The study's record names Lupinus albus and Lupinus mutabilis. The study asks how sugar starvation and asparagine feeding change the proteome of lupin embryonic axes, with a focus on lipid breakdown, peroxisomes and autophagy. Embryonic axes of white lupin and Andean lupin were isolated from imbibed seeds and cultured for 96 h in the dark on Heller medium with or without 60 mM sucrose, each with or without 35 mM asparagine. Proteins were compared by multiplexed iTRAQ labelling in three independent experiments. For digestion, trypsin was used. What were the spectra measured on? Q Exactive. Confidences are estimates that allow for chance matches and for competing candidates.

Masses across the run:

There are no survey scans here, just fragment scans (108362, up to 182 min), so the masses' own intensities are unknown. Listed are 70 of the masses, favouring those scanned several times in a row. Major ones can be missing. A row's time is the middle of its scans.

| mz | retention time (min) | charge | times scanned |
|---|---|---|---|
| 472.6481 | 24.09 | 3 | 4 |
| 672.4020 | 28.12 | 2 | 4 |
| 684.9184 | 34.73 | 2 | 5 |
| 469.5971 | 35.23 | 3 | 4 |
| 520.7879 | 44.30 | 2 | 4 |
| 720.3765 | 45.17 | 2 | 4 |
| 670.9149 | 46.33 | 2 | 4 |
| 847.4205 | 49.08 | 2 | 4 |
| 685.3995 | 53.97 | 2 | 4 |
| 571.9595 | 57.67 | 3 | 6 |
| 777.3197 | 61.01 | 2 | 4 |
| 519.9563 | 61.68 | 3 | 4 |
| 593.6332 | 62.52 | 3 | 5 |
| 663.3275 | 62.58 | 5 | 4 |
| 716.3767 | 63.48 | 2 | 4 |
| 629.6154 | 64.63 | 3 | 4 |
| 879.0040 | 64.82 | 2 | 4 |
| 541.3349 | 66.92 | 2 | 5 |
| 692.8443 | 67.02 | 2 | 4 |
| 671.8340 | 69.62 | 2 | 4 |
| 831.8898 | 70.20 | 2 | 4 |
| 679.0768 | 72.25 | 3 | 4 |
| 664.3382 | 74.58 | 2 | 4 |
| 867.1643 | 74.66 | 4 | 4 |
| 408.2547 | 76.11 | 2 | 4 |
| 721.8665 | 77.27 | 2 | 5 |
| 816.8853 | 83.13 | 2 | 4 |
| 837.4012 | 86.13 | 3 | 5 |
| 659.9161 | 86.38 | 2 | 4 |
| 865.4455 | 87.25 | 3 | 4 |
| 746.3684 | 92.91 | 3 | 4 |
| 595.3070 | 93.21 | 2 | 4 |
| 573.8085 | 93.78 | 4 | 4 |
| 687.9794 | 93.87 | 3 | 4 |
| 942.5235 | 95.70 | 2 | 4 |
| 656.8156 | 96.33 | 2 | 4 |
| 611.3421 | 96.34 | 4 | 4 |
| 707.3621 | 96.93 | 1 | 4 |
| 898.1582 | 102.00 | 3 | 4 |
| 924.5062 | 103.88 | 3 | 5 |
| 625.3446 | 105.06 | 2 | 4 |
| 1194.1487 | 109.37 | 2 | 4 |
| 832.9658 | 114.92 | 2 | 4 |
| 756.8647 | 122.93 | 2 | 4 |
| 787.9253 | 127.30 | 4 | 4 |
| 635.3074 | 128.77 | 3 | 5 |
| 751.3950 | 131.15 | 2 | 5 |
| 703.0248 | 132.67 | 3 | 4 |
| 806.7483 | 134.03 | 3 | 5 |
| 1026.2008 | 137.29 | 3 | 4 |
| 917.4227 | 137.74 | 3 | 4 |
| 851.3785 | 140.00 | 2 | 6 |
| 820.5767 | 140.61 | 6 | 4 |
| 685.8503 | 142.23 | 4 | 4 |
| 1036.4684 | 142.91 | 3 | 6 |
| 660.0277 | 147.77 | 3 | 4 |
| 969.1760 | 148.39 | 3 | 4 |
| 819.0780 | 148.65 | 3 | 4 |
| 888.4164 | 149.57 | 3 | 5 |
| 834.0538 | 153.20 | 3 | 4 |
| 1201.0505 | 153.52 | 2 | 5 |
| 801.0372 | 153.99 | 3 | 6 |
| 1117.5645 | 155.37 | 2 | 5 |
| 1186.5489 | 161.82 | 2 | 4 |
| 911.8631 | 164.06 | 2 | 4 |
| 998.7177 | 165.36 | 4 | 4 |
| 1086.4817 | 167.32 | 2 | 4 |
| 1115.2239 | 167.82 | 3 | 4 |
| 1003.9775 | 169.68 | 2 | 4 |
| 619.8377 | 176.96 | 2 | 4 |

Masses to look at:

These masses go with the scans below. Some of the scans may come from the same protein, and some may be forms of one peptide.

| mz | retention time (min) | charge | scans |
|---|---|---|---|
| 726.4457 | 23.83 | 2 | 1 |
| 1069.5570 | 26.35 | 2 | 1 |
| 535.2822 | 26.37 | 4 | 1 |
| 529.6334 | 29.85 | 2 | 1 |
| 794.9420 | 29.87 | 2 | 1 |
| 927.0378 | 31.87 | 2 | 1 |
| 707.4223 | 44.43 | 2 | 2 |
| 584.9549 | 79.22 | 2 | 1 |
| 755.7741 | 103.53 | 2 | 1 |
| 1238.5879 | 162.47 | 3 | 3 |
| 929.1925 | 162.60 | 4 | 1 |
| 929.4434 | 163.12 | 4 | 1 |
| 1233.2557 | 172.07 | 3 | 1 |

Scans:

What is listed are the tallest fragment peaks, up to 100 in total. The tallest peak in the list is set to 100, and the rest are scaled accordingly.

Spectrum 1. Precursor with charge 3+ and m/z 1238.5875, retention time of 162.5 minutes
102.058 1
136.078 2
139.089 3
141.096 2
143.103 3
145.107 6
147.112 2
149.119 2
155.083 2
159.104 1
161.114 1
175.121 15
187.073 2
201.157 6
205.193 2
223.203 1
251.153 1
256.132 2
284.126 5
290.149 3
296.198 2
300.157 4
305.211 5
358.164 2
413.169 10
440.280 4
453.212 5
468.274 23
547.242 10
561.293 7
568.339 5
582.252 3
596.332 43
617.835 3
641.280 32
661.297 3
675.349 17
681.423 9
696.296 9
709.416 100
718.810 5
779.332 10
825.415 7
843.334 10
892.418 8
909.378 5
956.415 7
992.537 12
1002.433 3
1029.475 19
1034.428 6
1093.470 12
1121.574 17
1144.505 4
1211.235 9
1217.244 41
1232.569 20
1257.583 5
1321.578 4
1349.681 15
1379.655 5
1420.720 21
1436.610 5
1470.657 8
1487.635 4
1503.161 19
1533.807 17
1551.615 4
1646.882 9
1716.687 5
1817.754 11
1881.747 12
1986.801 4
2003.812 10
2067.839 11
Peak labels:
m/z 175.121: y1 +R
m/z 290.149: y2 +D
m/z 453.212: y3 +Y
m/z 582.252: y4 +E
m/z 696.296: y5 +N
m/z 843.334: y6 +M(ox)
m/z 956.415: y7 +L
m/z 1093.470: y8 +H
m/z 547.242: y8^2+
m/z 1321.578: y10 +LD
m/z 661.297: y10^2+
m/z 1436.610: y11 +D
m/z 718.810: y11^2+
m/z 1551.615: y12 +D
m/z 1881.747: y15 +TND
m/z 2067.839: y17 +SV
m/z 1034.428: y17^2+
m/z 1503.161: y26^2+
m/z 468.274: b1 +(itraq8)-Y
m/z 596.332: b2 +Q
m/z 709.416: b3 +L
m/z 992.537: b6 +PGE
m/z 1121.574: b7 +E
m/z 1349.681: b9 +LD
m/z 1420.720: b10 +A
m/z 1533.807: b11 +L
m/z 1646.882: b12 +I
m/z 1379.655: b22^2+
m/z 779.332: y6-CH4SO
m/z 413.169: y6-H2O^2+
m/z 892.418: y7-CH4SO
m/z 1029.475: y8-CH4SO
m/z 1144.505: y9-CH4SO
m/z 1257.583: y10-CH4SO
m/z 1487.635: y12-CH4SO
m/z 1817.754: y15-CH4SO
m/z 1002.433: y17-CH4SO^2+
m/z 440.280: a1
m/z 568.339: a2
m/z 681.423: a3
m/z 1217.244: p-CH4SO^3+
m/z 1232.569: p-H2O^3+
m/z 300.157: internal LDA
m/z 641.280: internal PGEELD
m/z 136.078: Y immonium
m/z 305.211: tag ion
Candidates, best first: {"(itraq8)-YQLPGEELDALISVTNDDDLDHLM(ox)NEYDR": "99%"}

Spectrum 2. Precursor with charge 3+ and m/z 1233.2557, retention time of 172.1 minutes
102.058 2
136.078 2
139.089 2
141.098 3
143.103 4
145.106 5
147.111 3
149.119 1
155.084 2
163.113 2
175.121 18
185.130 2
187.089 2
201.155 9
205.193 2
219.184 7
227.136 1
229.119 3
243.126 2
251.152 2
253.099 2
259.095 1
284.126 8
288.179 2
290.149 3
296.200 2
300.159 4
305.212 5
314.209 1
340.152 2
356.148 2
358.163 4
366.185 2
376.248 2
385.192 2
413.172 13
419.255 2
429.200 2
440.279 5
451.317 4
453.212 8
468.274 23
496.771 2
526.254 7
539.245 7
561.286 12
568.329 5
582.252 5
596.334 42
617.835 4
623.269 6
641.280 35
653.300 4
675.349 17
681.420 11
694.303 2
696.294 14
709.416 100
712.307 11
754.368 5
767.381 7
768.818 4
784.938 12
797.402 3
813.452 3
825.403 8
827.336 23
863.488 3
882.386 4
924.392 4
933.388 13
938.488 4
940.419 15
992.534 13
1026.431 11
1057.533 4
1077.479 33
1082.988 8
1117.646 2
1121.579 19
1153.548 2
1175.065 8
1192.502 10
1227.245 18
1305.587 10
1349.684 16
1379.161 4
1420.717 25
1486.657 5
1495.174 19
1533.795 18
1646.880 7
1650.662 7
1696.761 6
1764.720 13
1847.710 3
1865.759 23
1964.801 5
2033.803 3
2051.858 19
Against scan 1, this peptide measures about 16.00 Da lighter. The peaks in common include scan 1's b10, b11, b12, y1, y2, y3, y4 and y5. Shifted by that mass, divided by the ion's charge: scan 1's y6 to 827.336, y7 to 940.419, y8 to 1077.479, y8^2+ to 539.245, y10 to 1305.587.
Peak labels:
m/z 175.121: y1 +R
m/z 290.149: y2 +D
m/z 453.212: y3 +Y
m/z 582.252: y4 +E
m/z 696.294: y5 +N
m/z 827.336: y6 +M
m/z 940.419: y7 +L
m/z 1077.479: y8 +H
m/z 539.245: y8^2+
m/z 1192.502: y9 +D
m/z 1305.587: y10 +L
m/z 653.300: y10^2+
m/z 1650.662: y13 +DDD
m/z 1764.720: y14 +N
m/z 1865.759: y15 +T
m/z 933.388: y15^2+
m/z 1964.801: y16 +V
m/z 2051.858: y17 +S
m/z 1026.431: y17^2+
m/z 1082.988: y18^2+ +I
m/z 1495.174: y26^2+
m/z 468.274: b1 +(itraq8)-Y
m/z 596.334: b2 +Q
m/z 709.416: b3 +L
m/z 863.488: b5 +PG
m/z 992.534: b6 +E
m/z 1121.579: b7 +E
m/z 1349.684: b9 +LD
m/z 1420.717: b10 +A
m/z 1533.795: b11 +L
m/z 1646.880: b12 +I
m/z 924.392: y15-H2O^2+
m/z 1486.657: y26-NH3^2+
m/z 440.279: a1
m/z 568.329: a2
m/z 681.420: a3
m/z 1227.245: p-H2O^3+
m/z 229.119: internal LD
m/z 251.152: internal HL
m/z 284.126: internal PGE
m/z 314.209: internal LIS
m/z 340.152: internal ELD-H2O
m/z 358.163: internal ELD
m/z 429.200: internal GEEL
m/z 526.254: internal PGEEL
m/z 641.280: internal PGEELD
m/z 136.078: Y immonium
m/z 305.212: tag ion
Candidates, best first: {"(itraq8)-YQLPGEELDALISVTNDDDLDHLMNEYDR": "99%"}

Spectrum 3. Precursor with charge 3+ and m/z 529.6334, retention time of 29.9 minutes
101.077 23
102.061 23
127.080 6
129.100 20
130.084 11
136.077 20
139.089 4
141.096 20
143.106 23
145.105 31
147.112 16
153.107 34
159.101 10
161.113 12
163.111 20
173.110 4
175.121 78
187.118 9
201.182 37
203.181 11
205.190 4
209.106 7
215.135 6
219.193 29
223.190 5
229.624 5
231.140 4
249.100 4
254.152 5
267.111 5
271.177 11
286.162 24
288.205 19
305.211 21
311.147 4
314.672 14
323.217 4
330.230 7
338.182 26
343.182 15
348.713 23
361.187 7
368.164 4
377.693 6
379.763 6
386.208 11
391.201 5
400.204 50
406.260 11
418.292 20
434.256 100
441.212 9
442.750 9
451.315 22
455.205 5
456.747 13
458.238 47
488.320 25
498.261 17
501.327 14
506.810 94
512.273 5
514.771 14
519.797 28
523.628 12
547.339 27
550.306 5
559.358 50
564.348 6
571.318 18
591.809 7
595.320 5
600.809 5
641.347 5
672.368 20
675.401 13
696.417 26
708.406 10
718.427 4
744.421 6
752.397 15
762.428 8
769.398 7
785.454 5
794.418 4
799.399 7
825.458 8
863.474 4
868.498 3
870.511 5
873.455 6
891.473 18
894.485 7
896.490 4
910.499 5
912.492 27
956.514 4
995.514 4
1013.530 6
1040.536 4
Peak labels:
m/z 175.121: y1 +R
m/z 288.205: y2 +I
m/z 488.320: y4 +TV
m/z 559.358: y5 +A
m/z 696.417: y6 +H
m/z 348.713: y6^2+
m/z 825.458: y7 +E
m/z 912.492: y8 +S
m/z 456.747: y8^2+
m/z 434.256: b1 +(itraq8)-E
m/z 547.339: b2 +I
m/z 675.401: b3 +Q
m/z 762.428: b4 +S
m/z 891.473: b5 +E
m/z 514.771: b6^2+ +H
m/z 600.809: b8^2+ +AT
m/z 271.177: y2-NH3
m/z 894.485: y8-H2O
m/z 512.273: y9-NH3^2+
m/z 744.421: b4-H2O
m/z 873.455: b5-H2O
m/z 591.809: b8-H2O^2+
m/z 641.347: b9-H2O^2+
m/z 406.260: a1
m/z 863.474: a5
m/z 523.628: p-H2O^3+
m/z 305.211: tag ion
Candidates, best first: {"(itraq8)-EIQSEHATVIR": "99%"}

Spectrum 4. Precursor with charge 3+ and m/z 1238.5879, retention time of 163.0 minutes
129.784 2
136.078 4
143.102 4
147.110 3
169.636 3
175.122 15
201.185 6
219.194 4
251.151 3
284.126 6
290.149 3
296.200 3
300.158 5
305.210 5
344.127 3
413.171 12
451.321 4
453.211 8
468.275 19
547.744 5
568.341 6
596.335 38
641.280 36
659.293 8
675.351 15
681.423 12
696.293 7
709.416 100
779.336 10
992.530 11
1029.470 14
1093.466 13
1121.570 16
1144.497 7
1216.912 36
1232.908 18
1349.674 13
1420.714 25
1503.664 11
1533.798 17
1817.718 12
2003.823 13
The same precursor as scan 1. Shared peaks include that scan's b9, b10, b11, y1, y2, y3, y5 and y8.
Peak labels:
m/z 175.122: y1 +R
m/z 290.149: y2 +D
m/z 453.211: y3 +Y
m/z 696.293: y5 +NE
m/z 1093.466: y8 +HLM(ox)
m/z 468.275: b1 +(itraq8)-Y
m/z 596.335: b2 +Q
m/z 709.416: b3 +L
m/z 992.530: b6 +PGE
m/z 1121.570: b7 +E
m/z 1349.674: b9 +LD
m/z 1420.714: b10 +A
m/z 1533.798: b11 +L
m/z 413.171: y6-H2O^2+
m/z 1029.470: y8-CH4SO
m/z 1144.497: y9-CH4SO
m/z 568.341: a2
m/z 681.423: a3
m/z 1232.908: p-NH3^3+
m/z 251.151: internal HL
m/z 136.078: Y immonium
m/z 305.210: tag ion
Candidates, best first: {"(itraq8)-YQLPGEELDALISVTNDDDLDHLM(ox)NEYDR": "90%"}

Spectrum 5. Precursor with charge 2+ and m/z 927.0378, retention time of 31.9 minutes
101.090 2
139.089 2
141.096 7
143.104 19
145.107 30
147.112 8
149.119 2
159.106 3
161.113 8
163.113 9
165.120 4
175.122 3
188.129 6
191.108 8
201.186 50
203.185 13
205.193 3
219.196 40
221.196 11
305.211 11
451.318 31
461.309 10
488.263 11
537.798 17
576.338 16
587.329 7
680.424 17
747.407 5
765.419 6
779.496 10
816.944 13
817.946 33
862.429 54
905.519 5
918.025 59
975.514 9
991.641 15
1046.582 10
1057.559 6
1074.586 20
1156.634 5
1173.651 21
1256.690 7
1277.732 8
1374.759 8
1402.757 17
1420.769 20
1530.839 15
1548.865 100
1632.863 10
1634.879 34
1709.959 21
Peak labels:
m/z 451.318: y1 +K(itraq8)
m/z 680.424: y3 +TQ
m/z 779.496: y4 +V
m/z 991.641: y6 +LV
m/z 1277.732: y9 +GND
m/z 461.309: b1 +(itraq8)-R
m/z 576.338: b2 +D
m/z 747.407: b4 +GN
m/z 862.429: b5 +D
m/z 975.514: b6 +L
m/z 488.263: b6^2+
m/z 1074.586: b7 +V
m/z 537.798: b7^2+
m/z 1173.651: b8 +V
m/z 587.329: b8^2+
m/z 1402.757: b10 +TQ
m/z 1374.759: y10-H2O
m/z 1057.559: b7-NH3
m/z 1156.634: b8-NH3
m/z 1256.690: b9-H2O
m/z 1046.582: a7
m/z 918.025: p-H2O^2+
m/z 305.211: tag ion
Candidates, best first: {"(itraq8)-RDGNDLVVTQK(itraq8)": "99%"}

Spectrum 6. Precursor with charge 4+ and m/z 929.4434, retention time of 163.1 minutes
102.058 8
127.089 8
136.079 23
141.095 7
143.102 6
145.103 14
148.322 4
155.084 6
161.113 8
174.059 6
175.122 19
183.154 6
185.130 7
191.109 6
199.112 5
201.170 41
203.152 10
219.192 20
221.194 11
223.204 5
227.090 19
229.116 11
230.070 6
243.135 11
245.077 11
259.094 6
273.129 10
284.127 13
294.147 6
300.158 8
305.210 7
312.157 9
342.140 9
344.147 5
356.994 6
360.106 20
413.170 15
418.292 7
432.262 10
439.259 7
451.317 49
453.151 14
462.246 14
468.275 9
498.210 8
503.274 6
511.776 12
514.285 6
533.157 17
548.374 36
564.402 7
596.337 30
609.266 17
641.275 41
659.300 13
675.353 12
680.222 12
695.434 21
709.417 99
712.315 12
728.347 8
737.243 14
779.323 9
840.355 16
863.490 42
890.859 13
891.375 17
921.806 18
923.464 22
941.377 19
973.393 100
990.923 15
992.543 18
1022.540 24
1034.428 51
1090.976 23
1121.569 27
Peak labels:
m/z 175.122: y1 +R
m/z 890.859: y14^2+
m/z 941.377: y15^2+ +T
m/z 990.923: y16^2+ +V
m/z 1034.428: y17^2+ +S
m/z 1090.976: y18^2+ +I
m/z 468.275: b1 +(itraq8)-Y
m/z 596.337: b2 +Q
m/z 709.417: b3 +L
m/z 863.490: b5 +PG
m/z 992.543: b6 +E
m/z 1121.569: b7 +E
m/z 413.170: y6-H2O^2+
m/z 284.127: internal PGE
m/z 300.158: internal LDA
m/z 344.147: internal DDL
m/z 641.275: internal PGEELD
m/z 136.079: Y immonium
m/z 305.210: tag ion
Candidates, best first: {"(itraq8)-YQLPGEELDALISVTNDDDLDHLM(ox)NEYDR picked at isotope +1": "90%"}

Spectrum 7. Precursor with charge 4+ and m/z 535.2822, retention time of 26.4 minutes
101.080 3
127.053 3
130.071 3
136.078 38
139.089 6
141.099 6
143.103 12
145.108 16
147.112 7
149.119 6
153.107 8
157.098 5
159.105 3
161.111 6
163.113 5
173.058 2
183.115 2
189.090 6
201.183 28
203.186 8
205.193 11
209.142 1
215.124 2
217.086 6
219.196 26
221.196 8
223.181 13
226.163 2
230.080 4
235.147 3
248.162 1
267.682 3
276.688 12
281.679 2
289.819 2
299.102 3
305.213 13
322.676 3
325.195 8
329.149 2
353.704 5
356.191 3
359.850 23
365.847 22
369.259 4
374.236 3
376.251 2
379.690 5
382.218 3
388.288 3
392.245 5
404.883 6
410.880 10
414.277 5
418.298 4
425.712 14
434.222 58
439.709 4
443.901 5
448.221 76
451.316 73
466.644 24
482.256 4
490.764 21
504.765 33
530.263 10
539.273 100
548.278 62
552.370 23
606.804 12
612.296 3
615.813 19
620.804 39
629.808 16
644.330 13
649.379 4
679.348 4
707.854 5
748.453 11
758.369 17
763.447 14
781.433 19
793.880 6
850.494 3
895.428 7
Peak labels:
m/z 451.316: y1 +K(itraq8)
m/z 226.163: y1^2+
m/z 552.370: y2 +T
m/z 276.688: y2^2+
m/z 781.433: y5 +GGD
m/z 392.245: b1 +(itraq8)-S
m/z 644.330: b3 +HD
m/z 758.369: b4 +N
m/z 379.690: b4^2+
m/z 895.428: b5 +H
m/z 448.221: b5^2+
m/z 504.765: b6^2+ +L
m/z 548.278: b7^2+ +S
m/z 365.847: b7^3+
m/z 629.808: b8^2+ +Y
m/z 679.348: b9^2+ +V
m/z 707.854: b10^2+ +G
m/z 793.880: b12^2+ +GD
m/z 267.682: y2-H2O^2+
m/z 649.379: y3-H2O
m/z 325.195: y3-H2O^2+
m/z 353.704: y4-H2O^2+
m/z 382.218: y5-H2O^2+
m/z 439.709: b5-NH3^2+
m/z 539.273: b7-H2O^2+
m/z 620.804: b8-H2O^2+
m/z 157.098: internal VG
m/z 136.078: Y immonium
m/z 305.213: tag ion
Candidates, best first: {"(itraq8)-SHDNHLSYVGGDTK(itraq8)": "99%"}

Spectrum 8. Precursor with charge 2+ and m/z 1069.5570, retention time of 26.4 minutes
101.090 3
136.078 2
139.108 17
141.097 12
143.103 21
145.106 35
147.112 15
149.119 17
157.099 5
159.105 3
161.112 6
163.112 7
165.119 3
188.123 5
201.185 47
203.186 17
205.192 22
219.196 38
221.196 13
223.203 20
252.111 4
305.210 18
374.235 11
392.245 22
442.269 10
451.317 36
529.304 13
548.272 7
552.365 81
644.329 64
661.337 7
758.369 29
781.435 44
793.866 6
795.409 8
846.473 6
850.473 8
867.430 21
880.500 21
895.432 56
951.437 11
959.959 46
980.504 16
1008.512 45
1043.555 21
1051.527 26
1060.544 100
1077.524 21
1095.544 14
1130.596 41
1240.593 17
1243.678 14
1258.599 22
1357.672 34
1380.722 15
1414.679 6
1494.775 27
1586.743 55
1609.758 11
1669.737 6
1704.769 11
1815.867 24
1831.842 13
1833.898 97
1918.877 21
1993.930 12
The same neutral mass as scan 7, at another charge and at about the same time. Shared peaks include that scan's b3, b4, b5, b7^2+, b12^2+, y1, y2 and y5.
Peak labels:
m/z 451.317: y1 +K(itraq8)
m/z 552.365: y2 +T
m/z 781.435: y5 +GGD
m/z 880.500: y6 +V
m/z 1043.555: y7 +Y
m/z 1130.596: y8 +S
m/z 1243.678: y9 +L
m/z 1380.722: y10 +H
m/z 1494.775: y11 +N
m/z 392.245: b1 +(itraq8)-S
m/z 529.304: b2 +H
m/z 644.329: b3 +D
m/z 758.369: b4 +N
m/z 895.432: b5 +H
m/z 1008.512: b6 +L
m/z 1095.544: b7 +S
m/z 548.272: b7^2+
m/z 1258.599: b8 +Y
m/z 1357.672: b9 +V
m/z 1414.679: b10 +G
m/z 1586.743: b12 +GD
m/z 793.866: b12^2+
m/z 1077.524: b7-H2O
m/z 1240.593: b8-H2O
m/z 867.430: a5
m/z 1060.544: p-H2O^2+
m/z 136.078: Y immonium
m/z 305.210: tag ion
Candidates, best first: {"(itraq8)-SHDNHLSYVGGDTK(itraq8)": "99%"}

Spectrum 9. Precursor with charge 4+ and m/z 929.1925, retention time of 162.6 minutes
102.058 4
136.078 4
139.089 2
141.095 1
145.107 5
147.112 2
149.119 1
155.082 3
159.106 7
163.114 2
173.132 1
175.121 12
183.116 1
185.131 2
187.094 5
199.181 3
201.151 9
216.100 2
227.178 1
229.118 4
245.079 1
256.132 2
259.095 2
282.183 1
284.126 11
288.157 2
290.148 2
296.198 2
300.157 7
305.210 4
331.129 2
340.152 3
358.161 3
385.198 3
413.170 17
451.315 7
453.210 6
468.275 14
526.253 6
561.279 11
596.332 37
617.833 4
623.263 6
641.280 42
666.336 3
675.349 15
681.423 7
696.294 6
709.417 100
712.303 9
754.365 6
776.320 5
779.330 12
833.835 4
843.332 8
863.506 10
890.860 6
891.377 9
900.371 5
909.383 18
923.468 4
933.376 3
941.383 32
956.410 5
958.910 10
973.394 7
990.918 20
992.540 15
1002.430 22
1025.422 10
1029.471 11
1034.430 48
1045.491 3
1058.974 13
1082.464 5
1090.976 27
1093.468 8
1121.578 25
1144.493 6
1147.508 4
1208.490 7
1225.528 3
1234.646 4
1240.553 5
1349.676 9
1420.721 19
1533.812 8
The same neutral mass as scan 1, at another charge and at about the same time. The peaks in common include scan 1's y1, y2, y3, y5, y6, y7, y8 and y17^2+.
Peak labels:
m/z 175.121: y1 +R
m/z 290.148: y2 +D
m/z 453.210: y3 +Y
m/z 696.294: y5 +NE
m/z 843.332: y6 +M(ox)
m/z 956.410: y7 +L
m/z 1093.468: y8 +H
m/z 1208.490: y9 +D
m/z 776.320: y12^2+ +DDL
m/z 833.835: y13^2+ +D
m/z 890.860: y14^2+ +N
m/z 941.383: y15^2+ +T
m/z 990.918: y16^2+ +V
m/z 1034.430: y17^2+ +S
m/z 1090.976: y18^2+ +I
m/z 1147.508: y19^2+ +L
m/z 1240.553: y21^2+ +DA
m/z 1002.430: y26^3+
m/z 468.275: b1 +(itraq8)-Y
m/z 596.332: b2 +Q
m/z 709.417: b3 +L
m/z 863.506: b5 +PG
m/z 992.540: b6 +E
m/z 1121.578: b7 +E
m/z 1234.646: b8 +L
m/z 1349.676: b9 +D
m/z 1420.721: b10 +A
m/z 1533.812: b11 +L
m/z 779.330: y6-CH4SO
m/z 413.170: y6-H2O^2+
m/z 1029.471: y8-CH4SO
m/z 1144.493: y9-CH4SO
m/z 909.383: y15-CH4SO^2+
m/z 958.910: y16-CH4SO^2+
m/z 1025.422: y17-H2O^2+
m/z 1058.974: y18-CH4SO^2+
m/z 1082.464: y18-NH3^2+
m/z 681.423: a3
m/z 155.082: internal PG
m/z 229.118: internal LD
m/z 284.126: internal PGE
m/z 288.157: internal SVT
m/z 300.157: internal LDA
m/z 340.152: internal ELD-H2O
m/z 358.161: internal ELD
m/z 526.253: internal PGEEL
m/z 641.280: internal PGEELD
m/z 136.078: Y immonium
m/z 305.210: tag ion
Candidates, best first: {"(itraq8)-YQLPGEELDALISVTNDDDLDHLM(ox)NEYDR": "99%"}

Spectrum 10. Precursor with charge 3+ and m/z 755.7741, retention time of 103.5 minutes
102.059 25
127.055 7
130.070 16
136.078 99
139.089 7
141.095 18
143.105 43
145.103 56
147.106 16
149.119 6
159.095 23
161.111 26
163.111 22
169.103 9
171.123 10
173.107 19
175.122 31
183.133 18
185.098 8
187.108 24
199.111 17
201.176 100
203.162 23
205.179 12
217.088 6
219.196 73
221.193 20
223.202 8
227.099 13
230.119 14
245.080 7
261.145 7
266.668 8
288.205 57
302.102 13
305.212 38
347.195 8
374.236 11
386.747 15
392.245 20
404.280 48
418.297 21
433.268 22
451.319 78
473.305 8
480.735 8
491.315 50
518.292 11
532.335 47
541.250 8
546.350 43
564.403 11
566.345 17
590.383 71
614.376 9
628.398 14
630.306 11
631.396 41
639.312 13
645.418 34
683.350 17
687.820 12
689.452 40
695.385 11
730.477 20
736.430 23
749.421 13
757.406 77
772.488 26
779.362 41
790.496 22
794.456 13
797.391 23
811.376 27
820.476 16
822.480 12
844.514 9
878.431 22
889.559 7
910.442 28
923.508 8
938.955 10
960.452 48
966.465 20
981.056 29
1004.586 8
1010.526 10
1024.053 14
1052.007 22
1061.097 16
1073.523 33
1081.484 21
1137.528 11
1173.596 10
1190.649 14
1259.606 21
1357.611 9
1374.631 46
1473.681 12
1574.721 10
Peak labels:
m/z 451.319: y1 +K(itraq8)
m/z 566.345: y2 +D
m/z 695.385: y3 +E
m/z 794.456: y4 +V
m/z 1010.526: y6 +SE
m/z 1173.596: y7 +Y
m/z 418.297: b1 +(itraq8)-L
m/z 628.398: b5^2+
m/z 736.430: b7^2+ +SE
m/z 136.078: Y immonium
m/z 305.212: tag ion
Candidates, best first: {"(itraq8)-LK(itraq8)ELYSEVEDK(itraq8)": "90%"}

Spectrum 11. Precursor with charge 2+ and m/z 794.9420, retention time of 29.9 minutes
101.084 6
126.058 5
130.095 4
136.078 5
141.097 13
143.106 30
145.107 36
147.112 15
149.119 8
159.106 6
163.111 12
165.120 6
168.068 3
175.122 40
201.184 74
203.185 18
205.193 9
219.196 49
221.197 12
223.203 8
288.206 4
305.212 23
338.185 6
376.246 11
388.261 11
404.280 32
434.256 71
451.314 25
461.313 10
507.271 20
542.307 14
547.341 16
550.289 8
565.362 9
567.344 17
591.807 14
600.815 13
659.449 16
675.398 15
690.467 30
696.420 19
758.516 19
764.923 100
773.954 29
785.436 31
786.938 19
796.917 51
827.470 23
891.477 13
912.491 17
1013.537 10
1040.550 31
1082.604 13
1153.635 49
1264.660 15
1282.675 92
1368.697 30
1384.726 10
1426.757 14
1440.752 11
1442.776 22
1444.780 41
Peak labels:
m/z 175.122: y1 +R
m/z 288.206: y2 +I
m/z 696.420: y6
m/z 912.491: y8 +SE
m/z 1040.550: y9 +Q
m/z 1153.635: y10 +I
m/z 434.256: b1 +(itraq8)-E
m/z 547.341: b2 +I
m/z 675.398: b3 +Q
m/z 891.477: b5 +SE
m/z 550.289: b7^2+ +HA
m/z 600.815: b8^2+ +T
m/z 591.807: b8-H2O^2+
m/z 785.436: p-NH3^2+
m/z 305.212: tag ion
Candidates, best first: {"(itraq8)-EIQSEHATVIR picked at isotope +2": "99%"}

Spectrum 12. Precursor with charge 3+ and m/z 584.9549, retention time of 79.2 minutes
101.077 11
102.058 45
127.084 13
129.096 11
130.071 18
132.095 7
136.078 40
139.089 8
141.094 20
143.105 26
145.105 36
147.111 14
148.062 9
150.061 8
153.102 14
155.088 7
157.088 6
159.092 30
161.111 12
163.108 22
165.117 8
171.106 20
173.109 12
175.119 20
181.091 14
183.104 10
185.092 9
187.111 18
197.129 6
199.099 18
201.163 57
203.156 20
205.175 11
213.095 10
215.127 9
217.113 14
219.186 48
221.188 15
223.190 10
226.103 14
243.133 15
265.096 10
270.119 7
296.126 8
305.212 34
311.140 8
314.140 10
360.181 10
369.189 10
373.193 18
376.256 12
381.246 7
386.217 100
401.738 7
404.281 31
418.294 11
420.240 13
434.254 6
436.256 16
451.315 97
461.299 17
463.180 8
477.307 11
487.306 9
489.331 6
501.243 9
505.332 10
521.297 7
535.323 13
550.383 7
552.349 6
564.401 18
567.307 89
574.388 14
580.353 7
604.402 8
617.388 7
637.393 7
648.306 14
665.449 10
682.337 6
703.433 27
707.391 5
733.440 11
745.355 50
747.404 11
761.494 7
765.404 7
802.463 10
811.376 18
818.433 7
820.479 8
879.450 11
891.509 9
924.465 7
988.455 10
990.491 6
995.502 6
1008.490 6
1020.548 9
Peak labels:
m/z 175.119: y1 +R
m/z 386.217: y3 +PN
m/z 501.243: y4 +N(deam)
m/z 648.306: y5 +F
m/z 745.355: y6 +P
m/z 988.455: y8 +NE
m/z 567.307: b2 +(itraq8)-FD
m/z 765.404: b4 +PT
m/z 879.450: b5 +N
m/z 1008.490: b6 +E
m/z 369.189: y3-NH3
m/z 747.404: b4-H2O
m/z 990.491: b6-H2O
m/z 305.212: tag ion
Candidates, best first: {"(itraq8)-FDPTNEPFN(deam)PNR": "98%"}

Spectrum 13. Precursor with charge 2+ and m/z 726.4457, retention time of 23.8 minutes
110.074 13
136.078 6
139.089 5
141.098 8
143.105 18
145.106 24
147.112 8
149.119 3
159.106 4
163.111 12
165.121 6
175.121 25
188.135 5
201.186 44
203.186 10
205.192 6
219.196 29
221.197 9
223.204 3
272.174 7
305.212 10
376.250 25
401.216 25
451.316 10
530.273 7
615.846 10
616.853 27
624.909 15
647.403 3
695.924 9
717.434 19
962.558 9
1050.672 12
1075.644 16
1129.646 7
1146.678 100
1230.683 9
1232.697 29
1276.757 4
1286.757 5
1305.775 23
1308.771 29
Peak labels:
m/z 175.121: y1 +R
m/z 401.216: y3 +PE
m/z 962.558: y5 +K(itraq8)E
m/z 1075.644: y6 +L
m/z 376.250: b1 +(itraq8)-A
m/z 1050.672: b4 +LK(itraq8)E
m/z 1276.757: b6 +PE
m/z 717.434: p-NH3^2+
m/z 305.212: tag ion
Candidates, best first: {"(itraq8)-ALK(itraq8)EPER picked at isotope +1": "90%"}

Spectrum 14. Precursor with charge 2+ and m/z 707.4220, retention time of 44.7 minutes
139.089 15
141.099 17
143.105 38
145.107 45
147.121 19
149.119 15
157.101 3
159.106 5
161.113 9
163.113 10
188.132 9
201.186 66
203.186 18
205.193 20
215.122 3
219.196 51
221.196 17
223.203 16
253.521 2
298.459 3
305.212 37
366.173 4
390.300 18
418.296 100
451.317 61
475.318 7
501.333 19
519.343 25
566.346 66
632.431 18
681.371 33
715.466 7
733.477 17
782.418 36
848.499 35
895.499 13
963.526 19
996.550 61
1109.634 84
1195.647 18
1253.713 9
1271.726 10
Peak labels:
m/z 451.317: y1 +K(itraq8)
m/z 566.346: y2 +D
m/z 681.371: y3 +D
m/z 895.499: y5 +TL
m/z 996.550: y6 +T
m/z 418.296: b1 +(itraq8)-L
m/z 519.343: b2 +T
m/z 733.477: b4 +TL
m/z 848.499: b5 +D
m/z 963.526: b6 +D
m/z 501.333: b2-H2O
m/z 715.466: b4-H2O
m/z 390.300: a1
m/z 305.212: tag ion
Candidates, best first: {"(itraq8)-LTTLDDK(itraq8)": "70%", "(itraq8)-LTLTDDK(itraq8)": "10%"}
Two adjacent residues could be the other way round.

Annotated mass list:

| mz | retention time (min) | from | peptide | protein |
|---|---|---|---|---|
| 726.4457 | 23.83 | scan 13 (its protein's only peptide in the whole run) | (itraq8)-ALK(itraq8)EPER picked at isotope +1 | Putative ribosomal protein L11/L12 (A0A6A4QS10) (rests on one peptide) |
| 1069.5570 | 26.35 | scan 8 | (itraq8)-SHDNHLSYVGGDTK(itraq8) | Putative PB1 domain-containing protein (A0A6A4P5X4) |
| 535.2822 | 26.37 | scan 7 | (itraq8)-SHDNHLSYVGGDTK(itraq8) | Putative PB1 domain-containing protein (A0A6A4P5X4) |
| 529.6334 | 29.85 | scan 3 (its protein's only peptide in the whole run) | (itraq8)-EIQSEHATVIR | P-type Ca(2+) transporter (A0A6A4NFL5) (rests on one peptide) |
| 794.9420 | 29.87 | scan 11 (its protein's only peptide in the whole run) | (itraq8)-EIQSEHATVIR picked at isotope +2 | P-type Ca(2+) transporter (A0A6A4NFL5) (rests on one peptide) |
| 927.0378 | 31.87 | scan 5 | (itraq8)-RDGNDLVVTQK(itraq8) | Putative terminal organelle assembly protein TopJ (A0A6A5PDG2) |
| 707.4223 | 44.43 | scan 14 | (itraq8)-LTTLDDK(itraq8) (uncertain) | Putative terminal organelle assembly protein TopJ (A0A6A5PDG2), if the peptide is right |
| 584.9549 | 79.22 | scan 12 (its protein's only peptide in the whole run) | (itraq8)-FDPTNEPFN(deam)PNR | GrpE protein homolog (A0A6A5PBH8) (rests on one peptide) |
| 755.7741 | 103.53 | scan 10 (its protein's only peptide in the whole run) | (itraq8)-LK(itraq8)ELYSEVEDK(itraq8) | magnesium chelatase (A0A6A5NDY4) (rests on one peptide) |
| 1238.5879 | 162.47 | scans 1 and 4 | (itraq8)-YQLPGEELDALISVTNDDDLDHLM(ox)NEYDR | Putative PB1 domain-containing protein (A0A6A4P5X4) |
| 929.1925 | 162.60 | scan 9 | (itraq8)-YQLPGEELDALISVTNDDDLDHLM(ox)NEYDR | Putative PB1 domain-containing protein (A0A6A4P5X4) |
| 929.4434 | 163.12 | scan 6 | (itraq8)-YQLPGEELDALISVTNDDDLDHLM(ox)NEYDR picked at isotope +1 | Putative PB1 domain-containing protein (A0A6A4P5X4) |
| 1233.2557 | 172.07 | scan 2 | (itraq8)-YQLPGEELDALISVTNDDDLDHLMNEYDR | Putative PB1 domain-containing protein (A0A6A4P5X4) |

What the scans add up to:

- Scans 1, 2, 4, 6, 7, 8 and 9: 2 peptides of Putative PB1 domain-containing protein (Lalb_Chr18g0060271, A0A6A4P5X4, Lupinus albus). These scans cover residues 55-68 and 100-128 of its 481 residues.